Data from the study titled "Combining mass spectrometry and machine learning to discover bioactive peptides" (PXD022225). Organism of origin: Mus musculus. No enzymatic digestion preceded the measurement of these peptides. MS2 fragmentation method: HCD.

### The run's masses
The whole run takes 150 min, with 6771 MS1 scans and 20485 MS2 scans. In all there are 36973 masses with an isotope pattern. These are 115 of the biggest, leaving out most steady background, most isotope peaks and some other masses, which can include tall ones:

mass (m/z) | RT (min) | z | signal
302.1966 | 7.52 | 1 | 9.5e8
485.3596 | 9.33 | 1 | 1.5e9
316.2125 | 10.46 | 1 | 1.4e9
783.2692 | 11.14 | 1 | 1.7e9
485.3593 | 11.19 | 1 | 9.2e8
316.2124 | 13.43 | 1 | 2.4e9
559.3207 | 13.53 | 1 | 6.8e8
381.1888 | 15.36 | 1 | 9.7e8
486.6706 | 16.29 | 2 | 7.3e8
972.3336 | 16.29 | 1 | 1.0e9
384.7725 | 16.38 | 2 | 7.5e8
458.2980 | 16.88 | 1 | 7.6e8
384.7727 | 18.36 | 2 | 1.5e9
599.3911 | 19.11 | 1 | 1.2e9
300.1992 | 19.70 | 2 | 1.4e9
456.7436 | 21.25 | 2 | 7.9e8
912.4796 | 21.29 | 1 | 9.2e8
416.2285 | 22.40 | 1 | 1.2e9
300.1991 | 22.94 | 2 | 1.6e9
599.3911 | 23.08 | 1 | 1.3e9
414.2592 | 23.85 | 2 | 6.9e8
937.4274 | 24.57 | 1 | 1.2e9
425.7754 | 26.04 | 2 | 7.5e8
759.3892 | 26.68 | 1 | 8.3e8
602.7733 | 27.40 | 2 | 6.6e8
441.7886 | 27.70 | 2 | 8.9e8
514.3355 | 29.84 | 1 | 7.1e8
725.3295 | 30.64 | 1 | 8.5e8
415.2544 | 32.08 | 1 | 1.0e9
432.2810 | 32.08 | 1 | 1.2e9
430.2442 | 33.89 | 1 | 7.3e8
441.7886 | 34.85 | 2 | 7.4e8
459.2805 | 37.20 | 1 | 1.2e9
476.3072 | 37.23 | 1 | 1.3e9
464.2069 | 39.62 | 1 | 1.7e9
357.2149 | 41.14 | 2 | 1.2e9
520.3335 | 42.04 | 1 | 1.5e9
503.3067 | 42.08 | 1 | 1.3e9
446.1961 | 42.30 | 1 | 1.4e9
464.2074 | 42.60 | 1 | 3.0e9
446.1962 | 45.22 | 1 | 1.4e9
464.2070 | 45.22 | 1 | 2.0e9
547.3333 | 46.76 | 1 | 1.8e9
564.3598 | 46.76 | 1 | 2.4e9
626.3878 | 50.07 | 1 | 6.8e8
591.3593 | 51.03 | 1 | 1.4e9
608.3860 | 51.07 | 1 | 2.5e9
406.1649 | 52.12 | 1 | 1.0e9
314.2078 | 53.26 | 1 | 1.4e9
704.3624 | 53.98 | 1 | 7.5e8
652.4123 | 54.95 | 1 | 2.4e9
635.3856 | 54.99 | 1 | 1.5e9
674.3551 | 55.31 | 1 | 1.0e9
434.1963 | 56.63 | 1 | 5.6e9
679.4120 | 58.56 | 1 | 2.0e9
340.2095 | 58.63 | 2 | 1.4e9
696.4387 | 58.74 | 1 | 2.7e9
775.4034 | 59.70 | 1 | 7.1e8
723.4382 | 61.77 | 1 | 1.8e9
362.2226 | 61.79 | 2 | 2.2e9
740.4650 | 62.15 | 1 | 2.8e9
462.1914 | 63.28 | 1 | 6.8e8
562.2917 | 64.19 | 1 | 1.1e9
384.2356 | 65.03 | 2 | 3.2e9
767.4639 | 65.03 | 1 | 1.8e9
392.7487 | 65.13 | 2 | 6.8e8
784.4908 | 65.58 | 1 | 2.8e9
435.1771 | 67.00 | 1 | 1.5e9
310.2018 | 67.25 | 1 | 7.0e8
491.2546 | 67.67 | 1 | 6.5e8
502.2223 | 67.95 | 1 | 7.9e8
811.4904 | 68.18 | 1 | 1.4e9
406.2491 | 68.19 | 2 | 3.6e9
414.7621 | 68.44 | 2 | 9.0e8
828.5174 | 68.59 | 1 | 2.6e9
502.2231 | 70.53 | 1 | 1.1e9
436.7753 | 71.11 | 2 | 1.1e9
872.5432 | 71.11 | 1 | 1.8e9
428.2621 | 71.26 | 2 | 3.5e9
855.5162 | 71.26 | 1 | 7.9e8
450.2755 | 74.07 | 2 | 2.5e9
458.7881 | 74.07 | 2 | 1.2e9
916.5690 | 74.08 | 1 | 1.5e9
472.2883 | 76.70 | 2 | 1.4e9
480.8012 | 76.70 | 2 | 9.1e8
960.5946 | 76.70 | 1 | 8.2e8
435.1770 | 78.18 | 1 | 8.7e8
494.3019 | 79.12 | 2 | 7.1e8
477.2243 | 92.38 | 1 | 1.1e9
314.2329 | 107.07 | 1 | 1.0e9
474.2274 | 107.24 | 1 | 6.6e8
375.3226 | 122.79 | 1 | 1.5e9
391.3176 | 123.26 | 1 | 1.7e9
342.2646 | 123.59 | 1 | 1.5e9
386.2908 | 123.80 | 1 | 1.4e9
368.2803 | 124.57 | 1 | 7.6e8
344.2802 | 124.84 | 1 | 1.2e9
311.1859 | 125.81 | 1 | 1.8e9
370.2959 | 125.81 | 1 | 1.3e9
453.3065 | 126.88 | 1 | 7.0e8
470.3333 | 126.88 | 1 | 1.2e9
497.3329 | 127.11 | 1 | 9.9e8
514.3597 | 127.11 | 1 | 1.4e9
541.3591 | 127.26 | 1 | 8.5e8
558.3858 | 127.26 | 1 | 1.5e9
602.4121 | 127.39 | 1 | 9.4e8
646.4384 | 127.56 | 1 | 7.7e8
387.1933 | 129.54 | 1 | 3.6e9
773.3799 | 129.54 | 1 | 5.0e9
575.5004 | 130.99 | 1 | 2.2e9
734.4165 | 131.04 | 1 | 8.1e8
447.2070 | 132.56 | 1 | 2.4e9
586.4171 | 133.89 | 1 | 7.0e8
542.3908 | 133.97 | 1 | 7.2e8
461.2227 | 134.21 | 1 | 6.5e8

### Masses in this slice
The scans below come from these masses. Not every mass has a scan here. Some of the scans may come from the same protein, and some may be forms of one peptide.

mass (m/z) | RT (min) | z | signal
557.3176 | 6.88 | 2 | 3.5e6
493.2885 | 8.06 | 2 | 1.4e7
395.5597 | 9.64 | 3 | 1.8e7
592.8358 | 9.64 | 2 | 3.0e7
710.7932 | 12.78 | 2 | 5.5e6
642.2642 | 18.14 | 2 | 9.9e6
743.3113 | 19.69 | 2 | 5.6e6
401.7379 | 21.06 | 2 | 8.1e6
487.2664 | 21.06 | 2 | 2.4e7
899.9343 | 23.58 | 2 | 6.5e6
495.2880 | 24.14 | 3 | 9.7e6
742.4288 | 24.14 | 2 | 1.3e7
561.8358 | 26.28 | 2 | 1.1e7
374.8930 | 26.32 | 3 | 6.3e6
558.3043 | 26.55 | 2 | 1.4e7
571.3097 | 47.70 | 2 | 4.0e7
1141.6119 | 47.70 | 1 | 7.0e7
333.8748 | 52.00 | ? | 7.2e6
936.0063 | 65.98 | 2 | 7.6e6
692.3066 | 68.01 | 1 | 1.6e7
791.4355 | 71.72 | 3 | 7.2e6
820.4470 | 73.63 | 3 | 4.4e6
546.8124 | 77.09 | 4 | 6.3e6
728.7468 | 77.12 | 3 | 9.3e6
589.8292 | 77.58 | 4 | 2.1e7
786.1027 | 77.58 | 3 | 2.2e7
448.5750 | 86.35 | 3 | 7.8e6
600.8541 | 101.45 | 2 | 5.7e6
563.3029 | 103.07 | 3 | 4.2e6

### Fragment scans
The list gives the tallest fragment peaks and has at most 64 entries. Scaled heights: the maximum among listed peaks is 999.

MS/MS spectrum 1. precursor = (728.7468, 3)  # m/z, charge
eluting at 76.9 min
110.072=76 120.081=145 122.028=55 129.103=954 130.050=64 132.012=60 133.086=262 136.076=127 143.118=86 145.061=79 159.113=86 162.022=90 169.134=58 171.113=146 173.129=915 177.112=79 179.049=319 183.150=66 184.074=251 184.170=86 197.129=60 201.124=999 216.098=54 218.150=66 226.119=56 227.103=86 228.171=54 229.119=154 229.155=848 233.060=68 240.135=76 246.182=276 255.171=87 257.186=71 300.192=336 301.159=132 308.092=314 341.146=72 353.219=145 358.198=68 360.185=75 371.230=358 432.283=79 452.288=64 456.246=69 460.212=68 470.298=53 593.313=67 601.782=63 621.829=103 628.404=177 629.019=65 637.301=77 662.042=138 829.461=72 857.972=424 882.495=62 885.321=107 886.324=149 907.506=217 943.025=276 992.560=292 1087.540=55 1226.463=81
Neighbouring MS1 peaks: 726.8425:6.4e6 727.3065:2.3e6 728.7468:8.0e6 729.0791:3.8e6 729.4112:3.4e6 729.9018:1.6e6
Putative peptide: TVVAVGSGGKGKSGEIEPVSVKV
ID confidence: probable, 90%
Other contenders: nothing close
From: 10 kDa heat shock protein, mitochondrial (Hspe1, Q64433)
Assigned peaks: 143.118 internal VA-CO, 145.061 internal GS, 169.134 internal PV-CO, 171.113 internal VA, 173.129 y3++, 197.129 internal PV, 201.124 b2, 227.103 internal EP, 228.171 y2-H2O, 229.155 y2-NH3, 246.182 y2, 300.192 b3, 353.219 b4-H2O, 371.230 b4, 432.283 y4, 452.288 b5-H2O, 470.298 b5, 628.404 y6, 629.019 y20+++, 662.042 y21+++, 829.461 y17++, 857.972 y18++, 907.506 y19++, 943.025 y20++, 992.560 y21++

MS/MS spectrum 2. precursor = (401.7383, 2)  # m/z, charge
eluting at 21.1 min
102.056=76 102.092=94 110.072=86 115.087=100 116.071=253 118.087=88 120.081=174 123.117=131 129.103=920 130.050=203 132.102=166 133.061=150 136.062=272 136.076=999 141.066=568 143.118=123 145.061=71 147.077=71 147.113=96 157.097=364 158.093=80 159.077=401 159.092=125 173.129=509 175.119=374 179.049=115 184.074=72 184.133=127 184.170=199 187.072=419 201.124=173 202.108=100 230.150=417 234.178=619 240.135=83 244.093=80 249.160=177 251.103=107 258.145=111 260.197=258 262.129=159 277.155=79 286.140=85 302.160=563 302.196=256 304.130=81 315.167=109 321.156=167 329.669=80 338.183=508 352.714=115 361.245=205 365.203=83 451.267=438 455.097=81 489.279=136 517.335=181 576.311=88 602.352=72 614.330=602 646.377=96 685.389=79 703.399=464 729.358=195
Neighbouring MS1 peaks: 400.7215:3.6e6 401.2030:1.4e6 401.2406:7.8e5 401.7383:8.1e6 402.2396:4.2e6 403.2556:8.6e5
Putative peptide: VGEGVTKL
ID confidence: probable, 95%
Other contenders: nothing close
From: Alcohol dehydrogenase class-3 (Adh5, P28474)
Assigned peaks: 102.056 imm E, 129.103 a2, 132.102 y1, 157.097 b2, 244.093 internal GEG, 258.145 a3, 260.197 y2, 286.140 b3, 361.245 y3, 517.335 y5, 646.377 y6, 685.389 y7-H2O, 703.399 y7

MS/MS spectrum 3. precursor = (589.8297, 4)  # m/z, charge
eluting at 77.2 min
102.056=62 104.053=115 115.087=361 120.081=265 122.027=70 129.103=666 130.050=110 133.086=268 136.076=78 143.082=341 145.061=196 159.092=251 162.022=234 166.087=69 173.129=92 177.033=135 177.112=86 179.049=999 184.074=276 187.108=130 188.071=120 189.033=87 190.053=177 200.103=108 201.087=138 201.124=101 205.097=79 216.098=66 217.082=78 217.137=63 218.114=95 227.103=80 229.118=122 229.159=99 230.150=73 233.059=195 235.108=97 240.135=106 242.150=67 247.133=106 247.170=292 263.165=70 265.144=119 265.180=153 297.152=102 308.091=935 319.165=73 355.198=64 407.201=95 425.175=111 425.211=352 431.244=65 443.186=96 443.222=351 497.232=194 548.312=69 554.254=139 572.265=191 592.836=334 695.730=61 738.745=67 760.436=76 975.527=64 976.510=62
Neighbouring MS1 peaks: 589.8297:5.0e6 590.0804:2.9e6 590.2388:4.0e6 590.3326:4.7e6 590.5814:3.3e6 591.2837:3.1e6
Putative peptide: AAETVTKGGIMLPEKSQGKVLQA
ID confidence: possible, 60%
Other contenders: nothing close
From: 10 kDa heat shock protein, mitochondrial (Hspe1, Q64433), if the peptide is right
Assigned peaks: 102.056 imm E, 104.053 imm M, 115.087 a2, 143.082 b2, 200.103 y2-H2O, 201.087 y2-NH3, 218.114 y2, 592.836 y11++, 695.730 y20+++, 738.745 y21+++

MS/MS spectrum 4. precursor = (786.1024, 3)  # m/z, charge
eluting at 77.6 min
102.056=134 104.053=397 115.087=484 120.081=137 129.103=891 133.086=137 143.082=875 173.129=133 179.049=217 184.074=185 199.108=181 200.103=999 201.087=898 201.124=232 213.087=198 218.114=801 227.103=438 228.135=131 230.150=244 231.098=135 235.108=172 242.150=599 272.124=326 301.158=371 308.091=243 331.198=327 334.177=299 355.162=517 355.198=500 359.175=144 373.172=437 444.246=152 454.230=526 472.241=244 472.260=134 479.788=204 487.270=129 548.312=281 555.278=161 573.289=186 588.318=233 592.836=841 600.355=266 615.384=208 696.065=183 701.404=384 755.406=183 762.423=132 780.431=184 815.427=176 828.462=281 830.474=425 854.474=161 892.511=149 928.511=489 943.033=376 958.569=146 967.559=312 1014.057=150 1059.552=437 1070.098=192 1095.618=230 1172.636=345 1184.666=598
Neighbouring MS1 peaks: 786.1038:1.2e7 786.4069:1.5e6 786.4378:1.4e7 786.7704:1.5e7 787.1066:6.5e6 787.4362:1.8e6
Putative peptide: AAETVTKGGIMLPEKSQGKVLQA
ID confidence: confident, 99%
Other contenders: nothing close
From: 10 kDa heat shock protein, mitochondrial (Hspe1, Q64433)
Assigned peaks: 102.056 imm E, 104.053 imm M, 115.087 a2, 143.082 b2, 173.129 internal TV-CO, 199.108 internal PE-CO, 200.103 y2-H2O, 201.087 y2-NH3, 201.124 internal TV, 213.087 internal ET-H2O, 218.114 y2, 227.103 internal PE, 228.135 internal GGI, 230.150 internal TK, 231.098 internal ET, 242.150 internal LQ, 272.124 b3, 331.198 y3, 355.162 b4-H2O, 355.198 internal PEK, 359.175 internal GGIM, 373.172 b4, 444.246 a5, 454.230 b5-H2O, 472.241 b5, 479.788 y9++, 555.278 b6-H2O, 573.289 b6, 592.836 y11++, 615.384 y6, 755.406 b15-NH3++, 762.423 y22+++, 780.431 prec-NH3+++, 815.427 b9, 828.462 y16++, 830.474 y8, 892.511 y17++, 928.511 b10, 943.033 y18++, 958.569 y9, 1059.552 b11, 1070.098 b21++, 1172.636 b12, 1184.666 y11

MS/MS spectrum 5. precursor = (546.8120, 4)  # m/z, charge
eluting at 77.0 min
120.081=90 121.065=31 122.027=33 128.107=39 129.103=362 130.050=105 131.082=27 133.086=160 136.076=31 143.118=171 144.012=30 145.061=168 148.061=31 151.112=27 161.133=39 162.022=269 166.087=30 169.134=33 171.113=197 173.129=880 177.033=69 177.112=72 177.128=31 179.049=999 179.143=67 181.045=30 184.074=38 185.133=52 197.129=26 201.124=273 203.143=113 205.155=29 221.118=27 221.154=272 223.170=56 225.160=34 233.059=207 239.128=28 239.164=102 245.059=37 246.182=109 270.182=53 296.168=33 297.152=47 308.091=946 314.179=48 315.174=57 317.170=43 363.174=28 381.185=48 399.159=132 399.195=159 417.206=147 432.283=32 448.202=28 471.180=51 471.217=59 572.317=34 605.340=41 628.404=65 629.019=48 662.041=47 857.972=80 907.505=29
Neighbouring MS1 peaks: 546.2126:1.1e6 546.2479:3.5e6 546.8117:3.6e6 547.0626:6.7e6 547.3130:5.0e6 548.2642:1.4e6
The same neutral mass as scan 1, at another charge and at about the same time. Recurring here: scan 1's y2, y3++, y4, y6, y18++, y19++, y20+++ and y21+++.
Putative peptide: TVVAVGSGGKGKSGEIEPVSVKV
ID confidence: probable, 90%
Other contenders: nothing close
From: 10 kDa heat shock protein, mitochondrial (Hspe1, Q64433)
Assigned peaks: 173.129 y3++, 201.124 b2, 246.182 y2, 270.182 internal VVA, 432.283 y4, 572.317 y11++, 605.340 y19+++, 628.404 y6, 629.019 y20+++, 662.041 y21+++, 857.972 y18++, 907.505 y19++

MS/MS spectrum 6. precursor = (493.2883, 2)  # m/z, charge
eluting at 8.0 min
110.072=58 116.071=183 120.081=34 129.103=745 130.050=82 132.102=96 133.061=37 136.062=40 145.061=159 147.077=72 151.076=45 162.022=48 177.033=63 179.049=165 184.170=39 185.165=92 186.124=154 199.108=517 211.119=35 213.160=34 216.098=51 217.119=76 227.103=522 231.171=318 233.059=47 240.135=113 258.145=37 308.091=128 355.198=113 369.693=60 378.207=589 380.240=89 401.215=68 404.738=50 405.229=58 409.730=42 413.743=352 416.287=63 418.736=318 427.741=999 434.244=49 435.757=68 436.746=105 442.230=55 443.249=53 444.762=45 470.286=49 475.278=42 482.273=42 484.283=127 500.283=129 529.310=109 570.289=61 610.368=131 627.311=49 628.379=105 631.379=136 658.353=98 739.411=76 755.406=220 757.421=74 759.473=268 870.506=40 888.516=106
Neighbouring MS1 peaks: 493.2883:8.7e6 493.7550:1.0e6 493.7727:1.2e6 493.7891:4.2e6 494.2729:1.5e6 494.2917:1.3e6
Putative peptide: PEKSQGKVL
ID confidence: confident, 99%
Other contenders: nothing close
From: 10 kDa heat shock protein, mitochondrial (Hspe1, Q64433)
Assigned peaks: 132.102 y1, 186.124 internal GK, 199.108 a2, 213.160 y2-H2O, 216.098 internal SQ, 227.103 b2, 231.171 y2, 240.135 internal EK-H2O, 258.145 internal EK, 355.198 b3, 369.693 b7-NH3++, 378.207 b7++, 380.240 y7++, 401.215 internal KSQG, 416.287 y4, 418.736 b8-H2O++, 427.741 b8++, 435.757 y8-H2O++, 442.230 b4, 444.762 y8++, 484.283 prec-H2O++, 570.289 b5, 627.311 b6, 631.379 y6, 755.406 b7, 759.473 y7, 870.506 y8-H2O, 888.516 y8

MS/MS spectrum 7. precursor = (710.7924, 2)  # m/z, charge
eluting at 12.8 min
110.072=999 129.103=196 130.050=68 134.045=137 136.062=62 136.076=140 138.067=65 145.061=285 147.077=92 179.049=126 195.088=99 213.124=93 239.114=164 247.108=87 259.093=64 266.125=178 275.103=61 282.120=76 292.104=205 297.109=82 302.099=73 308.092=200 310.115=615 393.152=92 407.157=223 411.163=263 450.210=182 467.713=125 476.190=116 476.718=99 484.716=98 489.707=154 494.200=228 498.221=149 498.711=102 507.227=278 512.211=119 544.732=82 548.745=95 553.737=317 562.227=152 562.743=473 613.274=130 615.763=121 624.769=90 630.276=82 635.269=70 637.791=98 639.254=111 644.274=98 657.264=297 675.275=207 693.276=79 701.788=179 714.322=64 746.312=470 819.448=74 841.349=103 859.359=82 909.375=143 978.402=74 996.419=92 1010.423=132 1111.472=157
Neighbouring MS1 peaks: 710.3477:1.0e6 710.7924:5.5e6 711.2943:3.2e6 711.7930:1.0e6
Putative peptide: DGHTTYPSHQYD
ID confidence: confident, 99%
Other contenders: nothing close
From: Flavin reductase (NADPH) (Blvrb, Q923D2)
Assigned peaks: 110.072 imm H, 134.045 y1, 136.076 imm Y, 145.061 a2, 195.088 internal GH, 239.114 internal HT, 266.125 internal HQ, 282.120 a3, 292.104 b3-H2O, 297.109 y2, 310.115 b3, 393.152 b4-H2O, 407.157 y3-H2O, 411.163 b4, 450.210 internal PSHQ, 489.707 b9-H2O++, 494.200 b5-H2O, 498.711 b9++, 512.211 b5, 553.737 b10-H2O++, 562.227 y4, 562.743 b10++, 613.274 internal PSHQY, 615.763 y10-H2O++, 624.769 y10++, 635.269 b11-H2O++, 644.274 b11++, 657.264 b6-H2O, 675.275 b6, 701.788 prec-H2O++, 746.312 y6, 841.349 b8-H2O, 859.359 b8, 909.375 y7, 978.402 b9-H2O, 996.419 b9, 1010.423 y8, 1111.472 y9

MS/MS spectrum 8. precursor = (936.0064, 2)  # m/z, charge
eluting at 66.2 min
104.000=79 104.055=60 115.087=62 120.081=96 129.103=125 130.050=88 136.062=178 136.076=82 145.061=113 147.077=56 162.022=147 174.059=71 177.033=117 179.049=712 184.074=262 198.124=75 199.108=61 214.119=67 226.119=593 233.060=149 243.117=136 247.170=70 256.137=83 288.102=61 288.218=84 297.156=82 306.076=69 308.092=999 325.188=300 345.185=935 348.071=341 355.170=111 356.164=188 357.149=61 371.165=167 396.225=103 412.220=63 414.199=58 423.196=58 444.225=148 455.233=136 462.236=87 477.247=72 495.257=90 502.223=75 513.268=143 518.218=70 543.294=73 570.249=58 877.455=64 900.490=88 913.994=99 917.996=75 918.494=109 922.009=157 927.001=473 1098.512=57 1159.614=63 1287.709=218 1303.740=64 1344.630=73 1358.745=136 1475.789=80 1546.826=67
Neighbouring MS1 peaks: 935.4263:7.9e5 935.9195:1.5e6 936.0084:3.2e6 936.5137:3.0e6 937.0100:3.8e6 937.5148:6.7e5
Putative peptide: NLPASTPVRKLFEDVAN
ID confidence: possible, 50%
Other contenders: KEKLAQTATASSAAVGSGPP - unlikely, 15%
The fragments do not clearly separate these candidates.
From: Ubiquitin carboxyl-terminal hydrolase 47 (Usp47, Q8BY87), if the peptide is right
Assigned peaks for the leading candidate: 120.081 imm F, 325.188 b3, 396.225 b4, 927.001 prec-H2O++, 1287.709 y11, 1475.789 y13, 1546.826 y14

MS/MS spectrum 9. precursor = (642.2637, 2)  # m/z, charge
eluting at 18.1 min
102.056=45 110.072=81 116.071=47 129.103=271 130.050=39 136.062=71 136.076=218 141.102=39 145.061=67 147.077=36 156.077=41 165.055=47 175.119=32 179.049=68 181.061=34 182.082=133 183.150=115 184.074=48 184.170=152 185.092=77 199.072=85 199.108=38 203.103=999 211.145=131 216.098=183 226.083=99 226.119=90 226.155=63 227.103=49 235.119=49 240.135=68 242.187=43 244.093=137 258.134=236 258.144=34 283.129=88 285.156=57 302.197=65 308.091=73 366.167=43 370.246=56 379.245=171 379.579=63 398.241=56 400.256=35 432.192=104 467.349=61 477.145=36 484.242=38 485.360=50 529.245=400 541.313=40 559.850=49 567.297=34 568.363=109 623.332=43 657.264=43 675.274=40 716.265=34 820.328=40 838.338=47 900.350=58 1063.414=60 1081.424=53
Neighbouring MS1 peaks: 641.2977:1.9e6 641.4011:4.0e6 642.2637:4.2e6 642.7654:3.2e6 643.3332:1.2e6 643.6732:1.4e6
Putative peptide: NEYDGHTTYPS
ID confidence: probable, 90%
Other contenders: nothing close
From: Flavin reductase (NADPH) (Blvrb, Q923D2)
Assigned peaks: 102.056 imm E, 110.072 imm H, 136.076 imm Y, 185.092 y2-H2O, 203.103 y2, 216.098 a2, 226.083 b2-H2O, 244.093 b2, 366.167 y3, 716.265 b6, 900.350 b8-H2O, 1063.414 b9-H2O, 1081.424 b9

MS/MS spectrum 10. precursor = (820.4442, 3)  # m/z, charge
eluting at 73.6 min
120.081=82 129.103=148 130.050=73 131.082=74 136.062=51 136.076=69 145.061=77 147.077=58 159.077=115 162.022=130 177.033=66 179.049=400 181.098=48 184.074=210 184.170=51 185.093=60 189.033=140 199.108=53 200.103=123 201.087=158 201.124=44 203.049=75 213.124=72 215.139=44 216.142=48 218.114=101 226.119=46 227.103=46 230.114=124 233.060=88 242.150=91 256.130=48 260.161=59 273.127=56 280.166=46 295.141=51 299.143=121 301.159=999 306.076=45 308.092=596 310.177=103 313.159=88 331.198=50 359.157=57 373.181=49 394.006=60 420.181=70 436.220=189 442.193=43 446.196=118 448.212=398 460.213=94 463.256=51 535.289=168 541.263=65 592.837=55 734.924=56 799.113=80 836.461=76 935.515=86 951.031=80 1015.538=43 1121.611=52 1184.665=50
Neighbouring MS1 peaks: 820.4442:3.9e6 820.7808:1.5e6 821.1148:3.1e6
Compared with scan 4, the neutral mass is about 103.03 Da heavier. The peaks in common include that scan's y2, y3, y11 and y11++. Moved by the same mass, divided by the ion's charge: scan 4's b21++ to 1121.611 (b22++ here).
Putative peptide: SAAETVTKGGIM(+15.99)LPEKSQGKVLQA
ID confidence: probable, 90%
Other contenders: nothing close
From: 10 kDa heat shock protein, mitochondrial (Hspe1, Q64433)
Assigned peaks: 131.082 a2, 159.077 b2, 200.103 y2-H2O, 201.087 y2-NH3, 218.114 y2, 230.114 b3, 331.198 y3, 359.157 b4, 442.193 b5-H2O, 541.263 b6-H2O, 592.837 y11++, 799.113 prec-CH4SO+++, 836.461 y16++, 951.031 y18++, 1015.538 b11, 1121.611 b22++, 1184.665 y11

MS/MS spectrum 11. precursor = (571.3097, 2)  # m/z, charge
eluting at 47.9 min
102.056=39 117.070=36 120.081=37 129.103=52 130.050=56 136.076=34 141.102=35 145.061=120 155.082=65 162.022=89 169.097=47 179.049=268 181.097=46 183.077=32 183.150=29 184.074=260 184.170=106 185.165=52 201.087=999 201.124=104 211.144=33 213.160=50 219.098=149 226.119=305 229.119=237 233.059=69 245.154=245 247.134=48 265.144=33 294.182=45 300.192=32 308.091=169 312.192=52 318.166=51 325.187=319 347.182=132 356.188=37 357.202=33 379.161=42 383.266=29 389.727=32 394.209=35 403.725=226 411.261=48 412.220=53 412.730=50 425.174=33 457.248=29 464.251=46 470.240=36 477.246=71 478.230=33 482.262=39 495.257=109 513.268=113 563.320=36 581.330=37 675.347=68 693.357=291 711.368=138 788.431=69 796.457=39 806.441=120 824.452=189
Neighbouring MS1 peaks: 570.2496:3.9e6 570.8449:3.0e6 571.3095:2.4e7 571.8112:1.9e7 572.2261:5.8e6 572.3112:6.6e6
Putative peptide: PQVSTPTLVEA
ID confidence: probable, 90%
Other contenders: nothing close
From: Albumin (Alb, P07724)
Assigned peaks: 102.056 imm E, 185.165 internal LV-CO, 201.087 y2-H2O, 201.124 internal VE-CO, 213.160 internal LV, 219.098 y2, 226.119 b2, 229.119 internal VE, 294.182 internal PTL-H2O, 312.192 internal PTL, 318.166 y3, 325.187 b3, 394.209 b4-H2O, 411.261 internal PTLV, 412.220 b4, 495.257 b5-H2O, 513.268 b5, 693.357 b7-H2O, 711.368 b7, 796.457 a8, 806.441 b8-H2O, 824.452 b8

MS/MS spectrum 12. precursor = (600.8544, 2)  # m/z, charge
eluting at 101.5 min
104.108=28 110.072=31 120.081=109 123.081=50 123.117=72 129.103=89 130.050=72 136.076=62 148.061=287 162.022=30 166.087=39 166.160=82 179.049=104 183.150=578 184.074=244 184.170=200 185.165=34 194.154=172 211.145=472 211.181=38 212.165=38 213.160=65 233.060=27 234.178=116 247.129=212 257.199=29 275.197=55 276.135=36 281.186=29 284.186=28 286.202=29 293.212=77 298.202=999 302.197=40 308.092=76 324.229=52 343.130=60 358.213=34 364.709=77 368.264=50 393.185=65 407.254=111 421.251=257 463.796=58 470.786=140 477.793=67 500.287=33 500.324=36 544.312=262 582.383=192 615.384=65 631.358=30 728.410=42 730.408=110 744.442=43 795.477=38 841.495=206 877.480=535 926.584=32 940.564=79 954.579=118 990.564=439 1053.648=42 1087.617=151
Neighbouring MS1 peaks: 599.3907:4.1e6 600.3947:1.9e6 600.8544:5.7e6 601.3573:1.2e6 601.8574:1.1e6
Putative peptide: LPLFDRVLVE
ID confidence: confident, 99%
Other contenders: nothing close
From: 10 kDa heat shock protein, mitochondrial (Hspe1, Q64433)
Assigned peaks: 120.081 imm F, 130.050 y1-H2O, 148.061 y1, 183.150 a2, 185.165 internal VL-CO, 211.145 b2, 213.160 internal VL, 247.129 y2, 324.229 b3, 358.213 internal PLF, 421.251 b7++, 477.793 b8++, 544.312 y9++, 615.384 y5, 728.410 internal PLFDRV, 730.408 y6, 841.495 b7, 877.480 y7, 926.584 a8, 954.579 b8, 990.564 y8, 1053.648 b9, 1087.617 y9

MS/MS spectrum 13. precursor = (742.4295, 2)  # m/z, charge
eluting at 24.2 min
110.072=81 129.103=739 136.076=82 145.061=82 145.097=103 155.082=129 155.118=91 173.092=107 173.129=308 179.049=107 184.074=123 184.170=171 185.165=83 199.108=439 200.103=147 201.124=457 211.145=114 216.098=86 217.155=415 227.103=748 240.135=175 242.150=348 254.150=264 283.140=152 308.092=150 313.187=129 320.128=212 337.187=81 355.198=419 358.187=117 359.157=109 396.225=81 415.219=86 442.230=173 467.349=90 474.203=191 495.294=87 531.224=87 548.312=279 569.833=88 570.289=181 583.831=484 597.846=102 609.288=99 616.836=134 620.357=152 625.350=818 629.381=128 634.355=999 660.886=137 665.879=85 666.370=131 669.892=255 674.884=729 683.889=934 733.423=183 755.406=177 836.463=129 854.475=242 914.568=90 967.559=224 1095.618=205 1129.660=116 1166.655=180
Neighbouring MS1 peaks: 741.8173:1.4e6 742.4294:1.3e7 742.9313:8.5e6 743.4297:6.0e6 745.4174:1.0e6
Relative to scan 6, this peptide measures about 498.28 Da heavier. Recurring here: that scan's b2, b3, b4, b5 and b7. Shifted by that mass, divided by the ion's charge: that scan's y4 to 914.568 (y9 here), y6 to 1129.660 (y11 here), y7++ to 629.381 (y12++ here).
Putative peptide: PEKSQGKVLQATVV
ID confidence: confident, 99%
Other contenders: nothing close
From: 10 kDa heat shock protein, mitochondrial (Hspe1, Q64433)
Assigned peaks: 145.097 internal AT-CO, 155.082 internal AT-H2O, 173.092 internal AT, 173.129 internal TV-CO, 199.108 a2, 200.103 internal QA, 201.124 internal TV, 216.098 internal SQ, 217.155 y2, 227.103 b2, 242.150 internal LQ, 313.187 internal LQA, 337.187 b3-H2O, 355.198 b3, 442.230 b4, 548.312 b10++, 570.289 b5, 583.831 b11++, 625.350 b12-H2O++, 629.381 y12++, 634.355 b12++, 674.884 b13-H2O++, 683.889 b13++, 733.423 prec-H2O++, 755.406 b7, 836.463 b8-H2O, 854.475 b8, 914.568 y9, 967.559 b9, 1095.618 b10, 1129.660 y11, 1166.655 b11

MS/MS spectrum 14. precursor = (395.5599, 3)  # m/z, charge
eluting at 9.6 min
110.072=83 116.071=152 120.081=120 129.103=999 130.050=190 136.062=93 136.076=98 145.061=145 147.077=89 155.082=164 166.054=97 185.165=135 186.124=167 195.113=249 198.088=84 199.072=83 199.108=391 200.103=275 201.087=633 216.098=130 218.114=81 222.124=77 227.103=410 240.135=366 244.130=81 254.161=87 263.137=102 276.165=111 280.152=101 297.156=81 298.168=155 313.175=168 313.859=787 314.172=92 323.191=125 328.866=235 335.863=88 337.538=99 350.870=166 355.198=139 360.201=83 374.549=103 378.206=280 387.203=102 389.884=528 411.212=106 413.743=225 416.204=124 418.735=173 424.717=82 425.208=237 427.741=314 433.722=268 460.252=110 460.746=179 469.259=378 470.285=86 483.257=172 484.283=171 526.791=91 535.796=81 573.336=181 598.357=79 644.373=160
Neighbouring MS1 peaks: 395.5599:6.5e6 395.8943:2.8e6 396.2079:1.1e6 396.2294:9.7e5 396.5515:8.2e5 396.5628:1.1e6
Relative to scan 6, the neutral mass is about 199.10 Da heavier. Recurring here: scan 6's b2, b3, b7++ and b8++.
Putative peptide: PEKSQGKVLQA
ID confidence: confident, 99%
Other contenders: nothing close
From: 10 kDa heat shock protein, mitochondrial (Hspe1, Q64433)
Assigned peaks: 199.108 a2, 200.103 y2-H2O, 201.087 y2-NH3, 218.114 y2, 227.103 b2, 314.172 y3-NH3, 355.198 b3, 378.206 b7++, 389.884 prec-NH3+++, 418.735 b8-H2O++, 427.741 b8++, 484.283 b9++, 535.796 y10-NH3++, 598.357 y6-NH3

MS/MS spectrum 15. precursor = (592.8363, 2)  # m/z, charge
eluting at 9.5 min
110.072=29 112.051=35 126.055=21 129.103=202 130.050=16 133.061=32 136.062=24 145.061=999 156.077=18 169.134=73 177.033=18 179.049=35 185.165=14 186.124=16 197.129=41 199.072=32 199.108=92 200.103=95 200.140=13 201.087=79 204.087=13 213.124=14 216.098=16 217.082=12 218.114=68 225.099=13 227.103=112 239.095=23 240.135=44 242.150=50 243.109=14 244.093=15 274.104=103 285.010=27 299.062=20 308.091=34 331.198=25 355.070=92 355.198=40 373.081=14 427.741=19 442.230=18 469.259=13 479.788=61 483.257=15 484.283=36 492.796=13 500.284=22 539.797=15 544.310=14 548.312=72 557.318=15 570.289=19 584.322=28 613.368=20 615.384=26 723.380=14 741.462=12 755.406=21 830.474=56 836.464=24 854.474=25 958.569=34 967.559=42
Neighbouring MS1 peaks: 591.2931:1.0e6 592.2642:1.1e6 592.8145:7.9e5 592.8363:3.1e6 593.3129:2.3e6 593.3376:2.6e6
The same neutral mass as scan 14, in a different charge state and at about the same time. Recurring here: that scan's b2, b3, b8++, b9++ and y2.
Putative peptide: PEKSQGKVLQA
ID confidence: confident, 99%
Other contenders: nothing close
From: 10 kDa heat shock protein, mitochondrial (Hspe1, Q64433)
Assigned peaks: 199.108 a2, 200.103 y2-H2O, 201.087 y2-NH3, 218.114 y2, 227.103 b2, 331.198 y3, 355.198 b3, 427.741 b8++, 442.230 b4, 479.788 y9++, 484.283 b9++, 539.797 b10-NH3++, 544.310 y10++, 548.312 b10++, 570.289 b5, 584.322 prec-NH3++, 615.384 y6, 755.406 b7, 830.474 y8, 836.464 b8-H2O, 854.474 b8, 958.569 y9, 967.559 b9

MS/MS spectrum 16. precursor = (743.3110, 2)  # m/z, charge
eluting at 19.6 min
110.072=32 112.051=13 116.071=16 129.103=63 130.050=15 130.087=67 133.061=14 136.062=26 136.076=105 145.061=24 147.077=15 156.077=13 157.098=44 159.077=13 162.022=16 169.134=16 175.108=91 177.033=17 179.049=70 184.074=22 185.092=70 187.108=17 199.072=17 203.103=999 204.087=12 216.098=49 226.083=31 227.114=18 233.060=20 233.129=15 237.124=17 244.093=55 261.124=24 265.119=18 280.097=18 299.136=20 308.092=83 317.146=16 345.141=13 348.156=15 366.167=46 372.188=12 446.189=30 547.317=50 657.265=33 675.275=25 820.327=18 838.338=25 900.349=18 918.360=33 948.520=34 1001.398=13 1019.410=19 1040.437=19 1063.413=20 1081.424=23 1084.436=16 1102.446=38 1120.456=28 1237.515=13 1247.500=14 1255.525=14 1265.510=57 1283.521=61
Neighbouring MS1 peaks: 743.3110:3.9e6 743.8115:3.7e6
Relative to scan 9, the neutral mass is about 202.09 Da heavier. Recurring here: that scan's y3. Moved by the same mass: scan 9's b2 to 446.189 (b4 here), b6 to 918.360 (b8 here), b9 to 1283.521 (b11 here).
Putative peptide: TTNEYDGHTTYPS
ID confidence: confident, 99%
Other contenders: nothing close
From: Flavin reductase (NADPH) (Blvrb, Q923D2)
Assigned peaks: 110.072 imm H, 136.076 imm Y, 175.108 a2, 185.092 b2-H2O, 203.103 b2, 216.098 internal TN, 226.083 internal NE-H2O, 233.129 internal YP-CO, 237.124 internal TY-CO, 244.093 internal NE, 261.124 internal YP, 265.119 internal TY, 299.136 b3-H2O, 317.146 b3, 345.141 internal TNE, 348.156 y3-H2O, 366.167 y3, 446.189 b4, 900.349 b8-H2O, 918.360 b8, 1001.398 b9-H2O, 1019.410 b9, 1040.437 y9, 1102.446 b10-H2O, 1120.456 b10, 1255.525 a11, 1265.510 b11-H2O, 1283.521 b11

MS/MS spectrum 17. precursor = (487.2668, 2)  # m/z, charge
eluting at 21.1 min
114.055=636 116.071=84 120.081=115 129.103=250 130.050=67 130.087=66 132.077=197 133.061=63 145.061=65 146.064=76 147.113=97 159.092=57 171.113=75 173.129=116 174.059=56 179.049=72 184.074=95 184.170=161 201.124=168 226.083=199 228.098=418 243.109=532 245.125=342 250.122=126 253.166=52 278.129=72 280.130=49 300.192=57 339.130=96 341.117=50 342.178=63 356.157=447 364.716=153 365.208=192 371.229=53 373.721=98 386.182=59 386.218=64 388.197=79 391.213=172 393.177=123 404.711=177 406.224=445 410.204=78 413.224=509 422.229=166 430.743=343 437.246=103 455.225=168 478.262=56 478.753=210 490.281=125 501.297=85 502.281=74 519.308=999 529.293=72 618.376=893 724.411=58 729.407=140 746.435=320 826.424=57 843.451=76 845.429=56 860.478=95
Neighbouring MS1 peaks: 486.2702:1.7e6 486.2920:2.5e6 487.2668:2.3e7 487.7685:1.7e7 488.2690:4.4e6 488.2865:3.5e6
Putative peptide: (+42.01)-ANQVIRCK
ID confidence: confident, 99%
Other contenders: nothing close
From: Alcohol dehydrogenase class-3 (Adh5, P28474)
Assigned peaks: 114.055 b1, 129.103 y1-H2O, 130.087 y1-NH3, 147.113 y1, 228.098 b2, 243.109 internal NQ, 250.122 y2, 339.130 b3-NH3, 342.178 internal NQV, 356.157 b3, 365.208 y6-NH3++, 373.721 y6++, 406.224 y3, 422.229 y7-NH3++, 430.743 y7++, 455.225 b4, 478.262 prec-H2O++, 478.753 prec-NH3++, 501.297 y4-H2O, 502.281 y4-NH3, 519.308 y4, 618.376 y5, 724.411 b6, 729.407 y6-NH3, 746.435 y6, 843.451 y7-NH3, 860.478 y7

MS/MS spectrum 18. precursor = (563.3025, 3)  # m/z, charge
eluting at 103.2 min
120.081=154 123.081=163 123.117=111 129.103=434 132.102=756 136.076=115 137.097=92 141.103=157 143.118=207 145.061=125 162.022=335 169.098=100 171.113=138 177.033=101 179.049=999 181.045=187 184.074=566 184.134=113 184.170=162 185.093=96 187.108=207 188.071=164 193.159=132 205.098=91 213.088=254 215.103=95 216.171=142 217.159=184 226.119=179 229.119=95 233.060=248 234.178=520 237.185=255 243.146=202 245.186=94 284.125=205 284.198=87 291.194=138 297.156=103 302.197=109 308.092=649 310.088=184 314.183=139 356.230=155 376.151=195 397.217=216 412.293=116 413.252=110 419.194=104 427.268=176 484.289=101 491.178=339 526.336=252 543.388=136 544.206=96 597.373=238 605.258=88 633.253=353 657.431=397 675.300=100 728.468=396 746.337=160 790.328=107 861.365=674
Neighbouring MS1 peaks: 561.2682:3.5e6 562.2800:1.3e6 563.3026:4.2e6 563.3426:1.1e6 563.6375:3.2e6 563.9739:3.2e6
Putative peptide: APDYDALDVANKIGII
ID confidence: confident, 99%
Other contenders: nothing close
From: Large ribosomal subunit protein uL23 (Rpl23a, P62751)
Assigned peaks: 132.102 y1, 136.076 imm Y, 141.103 a2, 169.098 b2, 245.186 y2, 284.125 b3, 284.198 y3-H2O, 314.183 internal ANK, 356.230 internal NKI, 376.151 internal PDY, 412.293 internal KIGI, 413.252 internal VANK, 427.268 internal ANKI, 491.178 internal PDYD, 543.388 y5, 544.206 b5-H2O, 605.258 a6, 633.253 b6, 657.431 y6, 675.300 internal PDYDAL, 728.468 y7, 746.337 b7, 861.365 b8

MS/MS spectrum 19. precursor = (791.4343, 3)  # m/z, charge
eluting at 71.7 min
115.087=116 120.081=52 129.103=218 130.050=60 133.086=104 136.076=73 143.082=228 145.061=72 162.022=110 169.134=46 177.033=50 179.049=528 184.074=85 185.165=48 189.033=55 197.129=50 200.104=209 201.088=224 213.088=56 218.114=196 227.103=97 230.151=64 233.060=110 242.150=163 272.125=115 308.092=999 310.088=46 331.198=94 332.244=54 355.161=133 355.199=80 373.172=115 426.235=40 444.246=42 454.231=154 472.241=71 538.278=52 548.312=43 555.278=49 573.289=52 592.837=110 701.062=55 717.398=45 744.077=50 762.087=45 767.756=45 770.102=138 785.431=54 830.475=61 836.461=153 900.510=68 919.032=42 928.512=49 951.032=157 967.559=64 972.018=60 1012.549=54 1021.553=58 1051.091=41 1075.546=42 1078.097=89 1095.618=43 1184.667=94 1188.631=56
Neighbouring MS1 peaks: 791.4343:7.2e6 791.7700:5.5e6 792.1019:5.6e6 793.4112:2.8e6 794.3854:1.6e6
Relative to scan 4, this peptide measures about 16.00 Da heavier. Shared peaks include that scan's b5, b6, b10, y2, y3, y8, y11 and y11++. Shifted by that mass, divided by the ion's charge: scan 4's b11 to 1075.546, b12 to 1188.631, b21++ to 1078.097, y16++ to 836.461, y17++ to 900.510.
Putative peptide: AAETVTKGGIM(+15.99)LPEKSQGKVLQA
ID confidence: confident, 99%
Other contenders: nothing close
From: 10 kDa heat shock protein, mitochondrial (Hspe1, Q64433)
Assigned peaks: 115.087 a2, 143.082 b2, 200.104 y2-H2O, 201.088 y2-NH3, 218.114 y2, 227.103 internal PE, 230.151 internal TK, 242.150 internal LQ, 272.125 b3, 331.198 y3, 355.161 b4-H2O, 355.199 internal PEK, 373.172 b4, 444.246 a5, 454.231 b5-H2O, 472.241 b5, 538.278 b11++, 555.278 b6-H2O, 573.289 b6, 592.837 y11++, 701.062 y20+++, 744.077 y21+++, 767.756 y22+++, 770.102 prec-CH4SO+++, 785.431 prec-H2O+++, 830.475 y8, 836.461 y16++, 900.510 y17++, 919.032 y18-CH4SO++, 928.512 b10, 951.032 y18++, 972.018 b19++, 1012.549 b20-H2O++, 1021.553 b20++, 1051.091 y20++, 1075.546 b11, 1078.097 b21++, 1184.667 y11, 1188.631 b12

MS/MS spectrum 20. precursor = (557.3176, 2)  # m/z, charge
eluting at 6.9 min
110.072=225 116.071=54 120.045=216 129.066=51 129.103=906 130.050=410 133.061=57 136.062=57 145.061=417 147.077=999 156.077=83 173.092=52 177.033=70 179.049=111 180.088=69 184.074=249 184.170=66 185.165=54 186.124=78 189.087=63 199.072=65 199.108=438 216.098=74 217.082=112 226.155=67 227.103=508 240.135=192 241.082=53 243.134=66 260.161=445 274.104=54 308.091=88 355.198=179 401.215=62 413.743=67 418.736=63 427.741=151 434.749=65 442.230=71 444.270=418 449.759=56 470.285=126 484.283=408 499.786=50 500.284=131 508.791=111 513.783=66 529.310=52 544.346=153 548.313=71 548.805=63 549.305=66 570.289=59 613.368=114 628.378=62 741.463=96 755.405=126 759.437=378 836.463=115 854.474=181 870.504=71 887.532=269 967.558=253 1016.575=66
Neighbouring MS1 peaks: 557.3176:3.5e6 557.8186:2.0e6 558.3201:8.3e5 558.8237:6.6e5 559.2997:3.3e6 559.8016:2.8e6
Relative to scan 14, the neutral mass is about 71.04 Da lighter. The peaks in common include scan 14's b2, b3, b8++ and b9++. Moved by the same mass: scan 14's y2 to 147.077 (y1 here).
Putative peptide: PEKSQGKVLQ
ID confidence: confident, 99%
Other contenders: nothing close
From: 10 kDa heat shock protein, mitochondrial (Hspe1, Q64433)
Assigned peaks: 129.066 y1-H2O, 130.050 y1-NH3, 147.077 y1, 186.124 internal GK, 199.108 a2, 216.098 internal SQ, 227.103 b2, 243.134 y2-NH3, 260.161 y2, 355.198 b3, 401.215 internal KSQG, 418.736 b8-H2O++, 427.741 b8++, 442.230 b4, 444.270 y8++, 484.283 b9++, 499.786 y9-H2O++, 508.791 y9++, 544.346 y5, 548.313 prec-H2O++, 548.805 prec-NH3++, 549.305 prec-NH3++ 13C, 570.289 b5, 755.405 b7, 759.437 y7, 836.463 b8-H2O, 854.474 b8, 870.504 y8-NH3, 887.532 y8, 967.558 b9, 1016.575 y9

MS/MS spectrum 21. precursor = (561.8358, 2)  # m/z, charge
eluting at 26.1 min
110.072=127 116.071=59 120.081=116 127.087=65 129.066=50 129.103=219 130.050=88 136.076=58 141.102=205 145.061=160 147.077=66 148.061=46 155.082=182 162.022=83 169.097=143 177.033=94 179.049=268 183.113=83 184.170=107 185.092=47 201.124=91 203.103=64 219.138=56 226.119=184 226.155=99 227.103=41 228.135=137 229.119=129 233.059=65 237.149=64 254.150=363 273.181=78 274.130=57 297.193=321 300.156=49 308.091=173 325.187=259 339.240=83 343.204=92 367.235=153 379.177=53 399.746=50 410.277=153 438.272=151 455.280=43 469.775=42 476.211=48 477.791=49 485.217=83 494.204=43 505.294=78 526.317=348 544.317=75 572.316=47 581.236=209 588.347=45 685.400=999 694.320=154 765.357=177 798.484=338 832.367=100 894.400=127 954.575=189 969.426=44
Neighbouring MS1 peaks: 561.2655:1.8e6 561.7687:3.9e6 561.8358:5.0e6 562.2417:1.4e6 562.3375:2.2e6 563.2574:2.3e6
Putative peptide: APGVLPGKRDL
ID confidence: confident, 99%
Other contenders: nothing close
From: Transport and Golgi organization protein 1 homolog (Mia3, Q8BI84)
Assigned peaks: 141.102 a2, 169.097 b2, 226.119 b3, 229.119 y2-H2O, 254.150 internal PGV, 297.193 a4, 325.187 b4, 343.204 y6++, 367.235 internal PGVL, 399.746 y7++, 410.277 a5, 438.272 b5, 477.791 y9++, 526.317 y10++, 588.347 y5, 685.400 y6, 798.484 y7, 954.575 y9

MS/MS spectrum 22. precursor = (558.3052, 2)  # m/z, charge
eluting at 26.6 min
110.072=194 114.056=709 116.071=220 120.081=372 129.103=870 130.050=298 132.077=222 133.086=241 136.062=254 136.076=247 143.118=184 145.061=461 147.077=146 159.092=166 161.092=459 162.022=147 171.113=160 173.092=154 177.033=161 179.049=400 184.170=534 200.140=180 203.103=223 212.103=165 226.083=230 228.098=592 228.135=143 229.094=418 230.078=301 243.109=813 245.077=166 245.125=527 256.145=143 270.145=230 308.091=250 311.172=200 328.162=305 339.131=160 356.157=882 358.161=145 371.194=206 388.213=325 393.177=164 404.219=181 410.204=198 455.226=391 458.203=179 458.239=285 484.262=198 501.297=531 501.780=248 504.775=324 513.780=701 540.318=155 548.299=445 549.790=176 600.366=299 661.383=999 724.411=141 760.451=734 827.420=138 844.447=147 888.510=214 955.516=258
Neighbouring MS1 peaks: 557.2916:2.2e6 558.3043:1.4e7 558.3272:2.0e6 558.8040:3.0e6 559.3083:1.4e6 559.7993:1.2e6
Compared with scan 17, the neutral mass is about 142.08 Da heavier. The peaks in common include scan 17's b1, b2, b3, b4 and b6. Shifted by that mass, divided by the ion's charge: that scan's y3 to 548.299 (y5 here), y4 to 661.383 (y6 here), y5 to 760.451 (y7 here), y6 to 888.510 (y8 here), y7++ to 501.780 (y9++ here).
Putative peptide: (+42.01)-ANQVIRCKAA
ID confidence: confident, 99%
Other contenders: nothing close
From: Alcohol dehydrogenase class-3 (Adh5, P28474)
Assigned peaks: 114.056 b1, 161.092 y2, 228.098 b2, 328.162 a3, 339.131 b3-NH3, 356.157 b3, 388.213 internal RCK, 455.226 b4, 501.297 internal IRCK, 501.780 y9++, 504.775 b9-H2O++, 513.780 b9++, 548.299 y5, 549.790 prec-NH3++, 661.383 y6, 724.411 b6, 760.451 y7, 827.420 b7, 888.510 y8, 955.516 b8

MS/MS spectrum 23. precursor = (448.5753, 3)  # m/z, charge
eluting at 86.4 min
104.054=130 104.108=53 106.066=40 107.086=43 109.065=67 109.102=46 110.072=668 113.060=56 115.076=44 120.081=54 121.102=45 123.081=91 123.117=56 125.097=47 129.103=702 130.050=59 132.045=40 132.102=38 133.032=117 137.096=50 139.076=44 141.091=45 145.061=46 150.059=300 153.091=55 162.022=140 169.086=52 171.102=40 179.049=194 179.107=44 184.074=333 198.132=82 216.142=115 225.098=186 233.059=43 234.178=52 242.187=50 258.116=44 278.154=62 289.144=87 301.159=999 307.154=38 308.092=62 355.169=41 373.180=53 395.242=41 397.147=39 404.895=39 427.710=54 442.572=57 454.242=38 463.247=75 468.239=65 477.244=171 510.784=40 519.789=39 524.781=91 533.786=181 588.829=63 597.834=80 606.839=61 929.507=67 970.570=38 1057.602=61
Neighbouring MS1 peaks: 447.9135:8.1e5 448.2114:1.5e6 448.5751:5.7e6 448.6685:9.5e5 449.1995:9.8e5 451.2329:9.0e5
Putative peptide: HSGDSIRTVLKM
ID confidence: confident, 99%
Other contenders: nothing close
From: Alcohol dehydrogenase class-3 (Adh5, P28474)
Assigned peaks: 104.054 imm M, 110.072 imm H, 150.059 y1, 225.098 b2, 278.154 y2, 397.147 b4, 427.710 b8++, 442.572 prec-H2O+++, 468.239 b9-H2O++, 477.244 b9++, 524.781 b10-H2O++, 533.786 b10++, 588.829 b11-H2O++, 597.834 b11++

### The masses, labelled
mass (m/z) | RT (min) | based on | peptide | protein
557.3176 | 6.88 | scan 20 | PEKSQGKVLQ | Hspe1
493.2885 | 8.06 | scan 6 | PEKSQGKVL | Hspe1
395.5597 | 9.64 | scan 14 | PEKSQGKVLQA | Hspe1
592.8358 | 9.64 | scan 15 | PEKSQGKVLQA | Hspe1
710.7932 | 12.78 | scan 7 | DGHTTYPSHQYD | Blvrb
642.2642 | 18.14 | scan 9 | NEYDGHTTYPS | Blvrb
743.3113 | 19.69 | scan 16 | TTNEYDGHTTYPS | Blvrb
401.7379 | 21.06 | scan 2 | VGEGVTKL | Adh5
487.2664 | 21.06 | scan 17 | (+42.01)-ANQVIRCK | Adh5
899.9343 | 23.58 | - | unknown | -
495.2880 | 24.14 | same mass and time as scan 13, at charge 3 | PEKSQGKVLQATVV | Hspe1
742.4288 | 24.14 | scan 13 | PEKSQGKVLQATVV | Hspe1
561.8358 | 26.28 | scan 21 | APGVLPGKRDL | Mia3
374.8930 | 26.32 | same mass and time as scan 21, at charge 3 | APGVLPGKRDL | Mia3
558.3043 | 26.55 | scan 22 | (+42.01)-ANQVIRCKAA | Adh5
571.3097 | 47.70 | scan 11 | PQVSTPTLVEA | Alb
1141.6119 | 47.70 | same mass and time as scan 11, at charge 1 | PQVSTPTLVEA | Alb
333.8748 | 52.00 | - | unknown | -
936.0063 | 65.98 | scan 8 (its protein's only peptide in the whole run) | NLPASTPVRKLFEDVAN (uncertain) | Usp47, if the peptide is right (rests on one peptide)
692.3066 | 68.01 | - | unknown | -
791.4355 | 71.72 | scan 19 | AAETVTKGGIM(+15.99)LPEKSQGKVLQA | Hspe1
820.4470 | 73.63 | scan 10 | SAAETVTKGGIM(+15.99)LPEKSQGKVLQA | Hspe1
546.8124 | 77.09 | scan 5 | TVVAVGSGGKGKSGEIEPVSVKV | Hspe1
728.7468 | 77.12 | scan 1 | TVVAVGSGGKGKSGEIEPVSVKV | Hspe1
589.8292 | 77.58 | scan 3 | AAETVTKGGIMLPEKSQGKVLQA (uncertain) | Hspe1, if the peptide is right
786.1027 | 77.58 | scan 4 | AAETVTKGGIMLPEKSQGKVLQA | Hspe1
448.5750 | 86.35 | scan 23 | HSGDSIRTVLKM | Adh5
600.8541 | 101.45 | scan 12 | LPLFDRVLVE | Hspe1
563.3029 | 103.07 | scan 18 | APDYDALDVANKIGII | Rpl23a

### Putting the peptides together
- Scans 1, 4, 5, 6, 10, 12, 13, 14, 15, 19 and 20: 8 peptides of 10 kDa heat shock protein, mitochondrial (Hspe1, Q64433). These scans cover residues 10-19 and 21-67 of its 102 residues. Scan 3 may belong here too.
- Scans 2, 17, 22 and 23: 4 peptides of Alcohol dehydrogenase class-3 (Adh5, P28474). These scans cover residues 2-11, 76-83 and 363-374 of its 374 residues.
- Scans 7, 9 and 16: 3 peptides of Flavin reductase (NADPH) (Blvrb, Q923D2). These scans cover residues 190-206 of its 206 residues.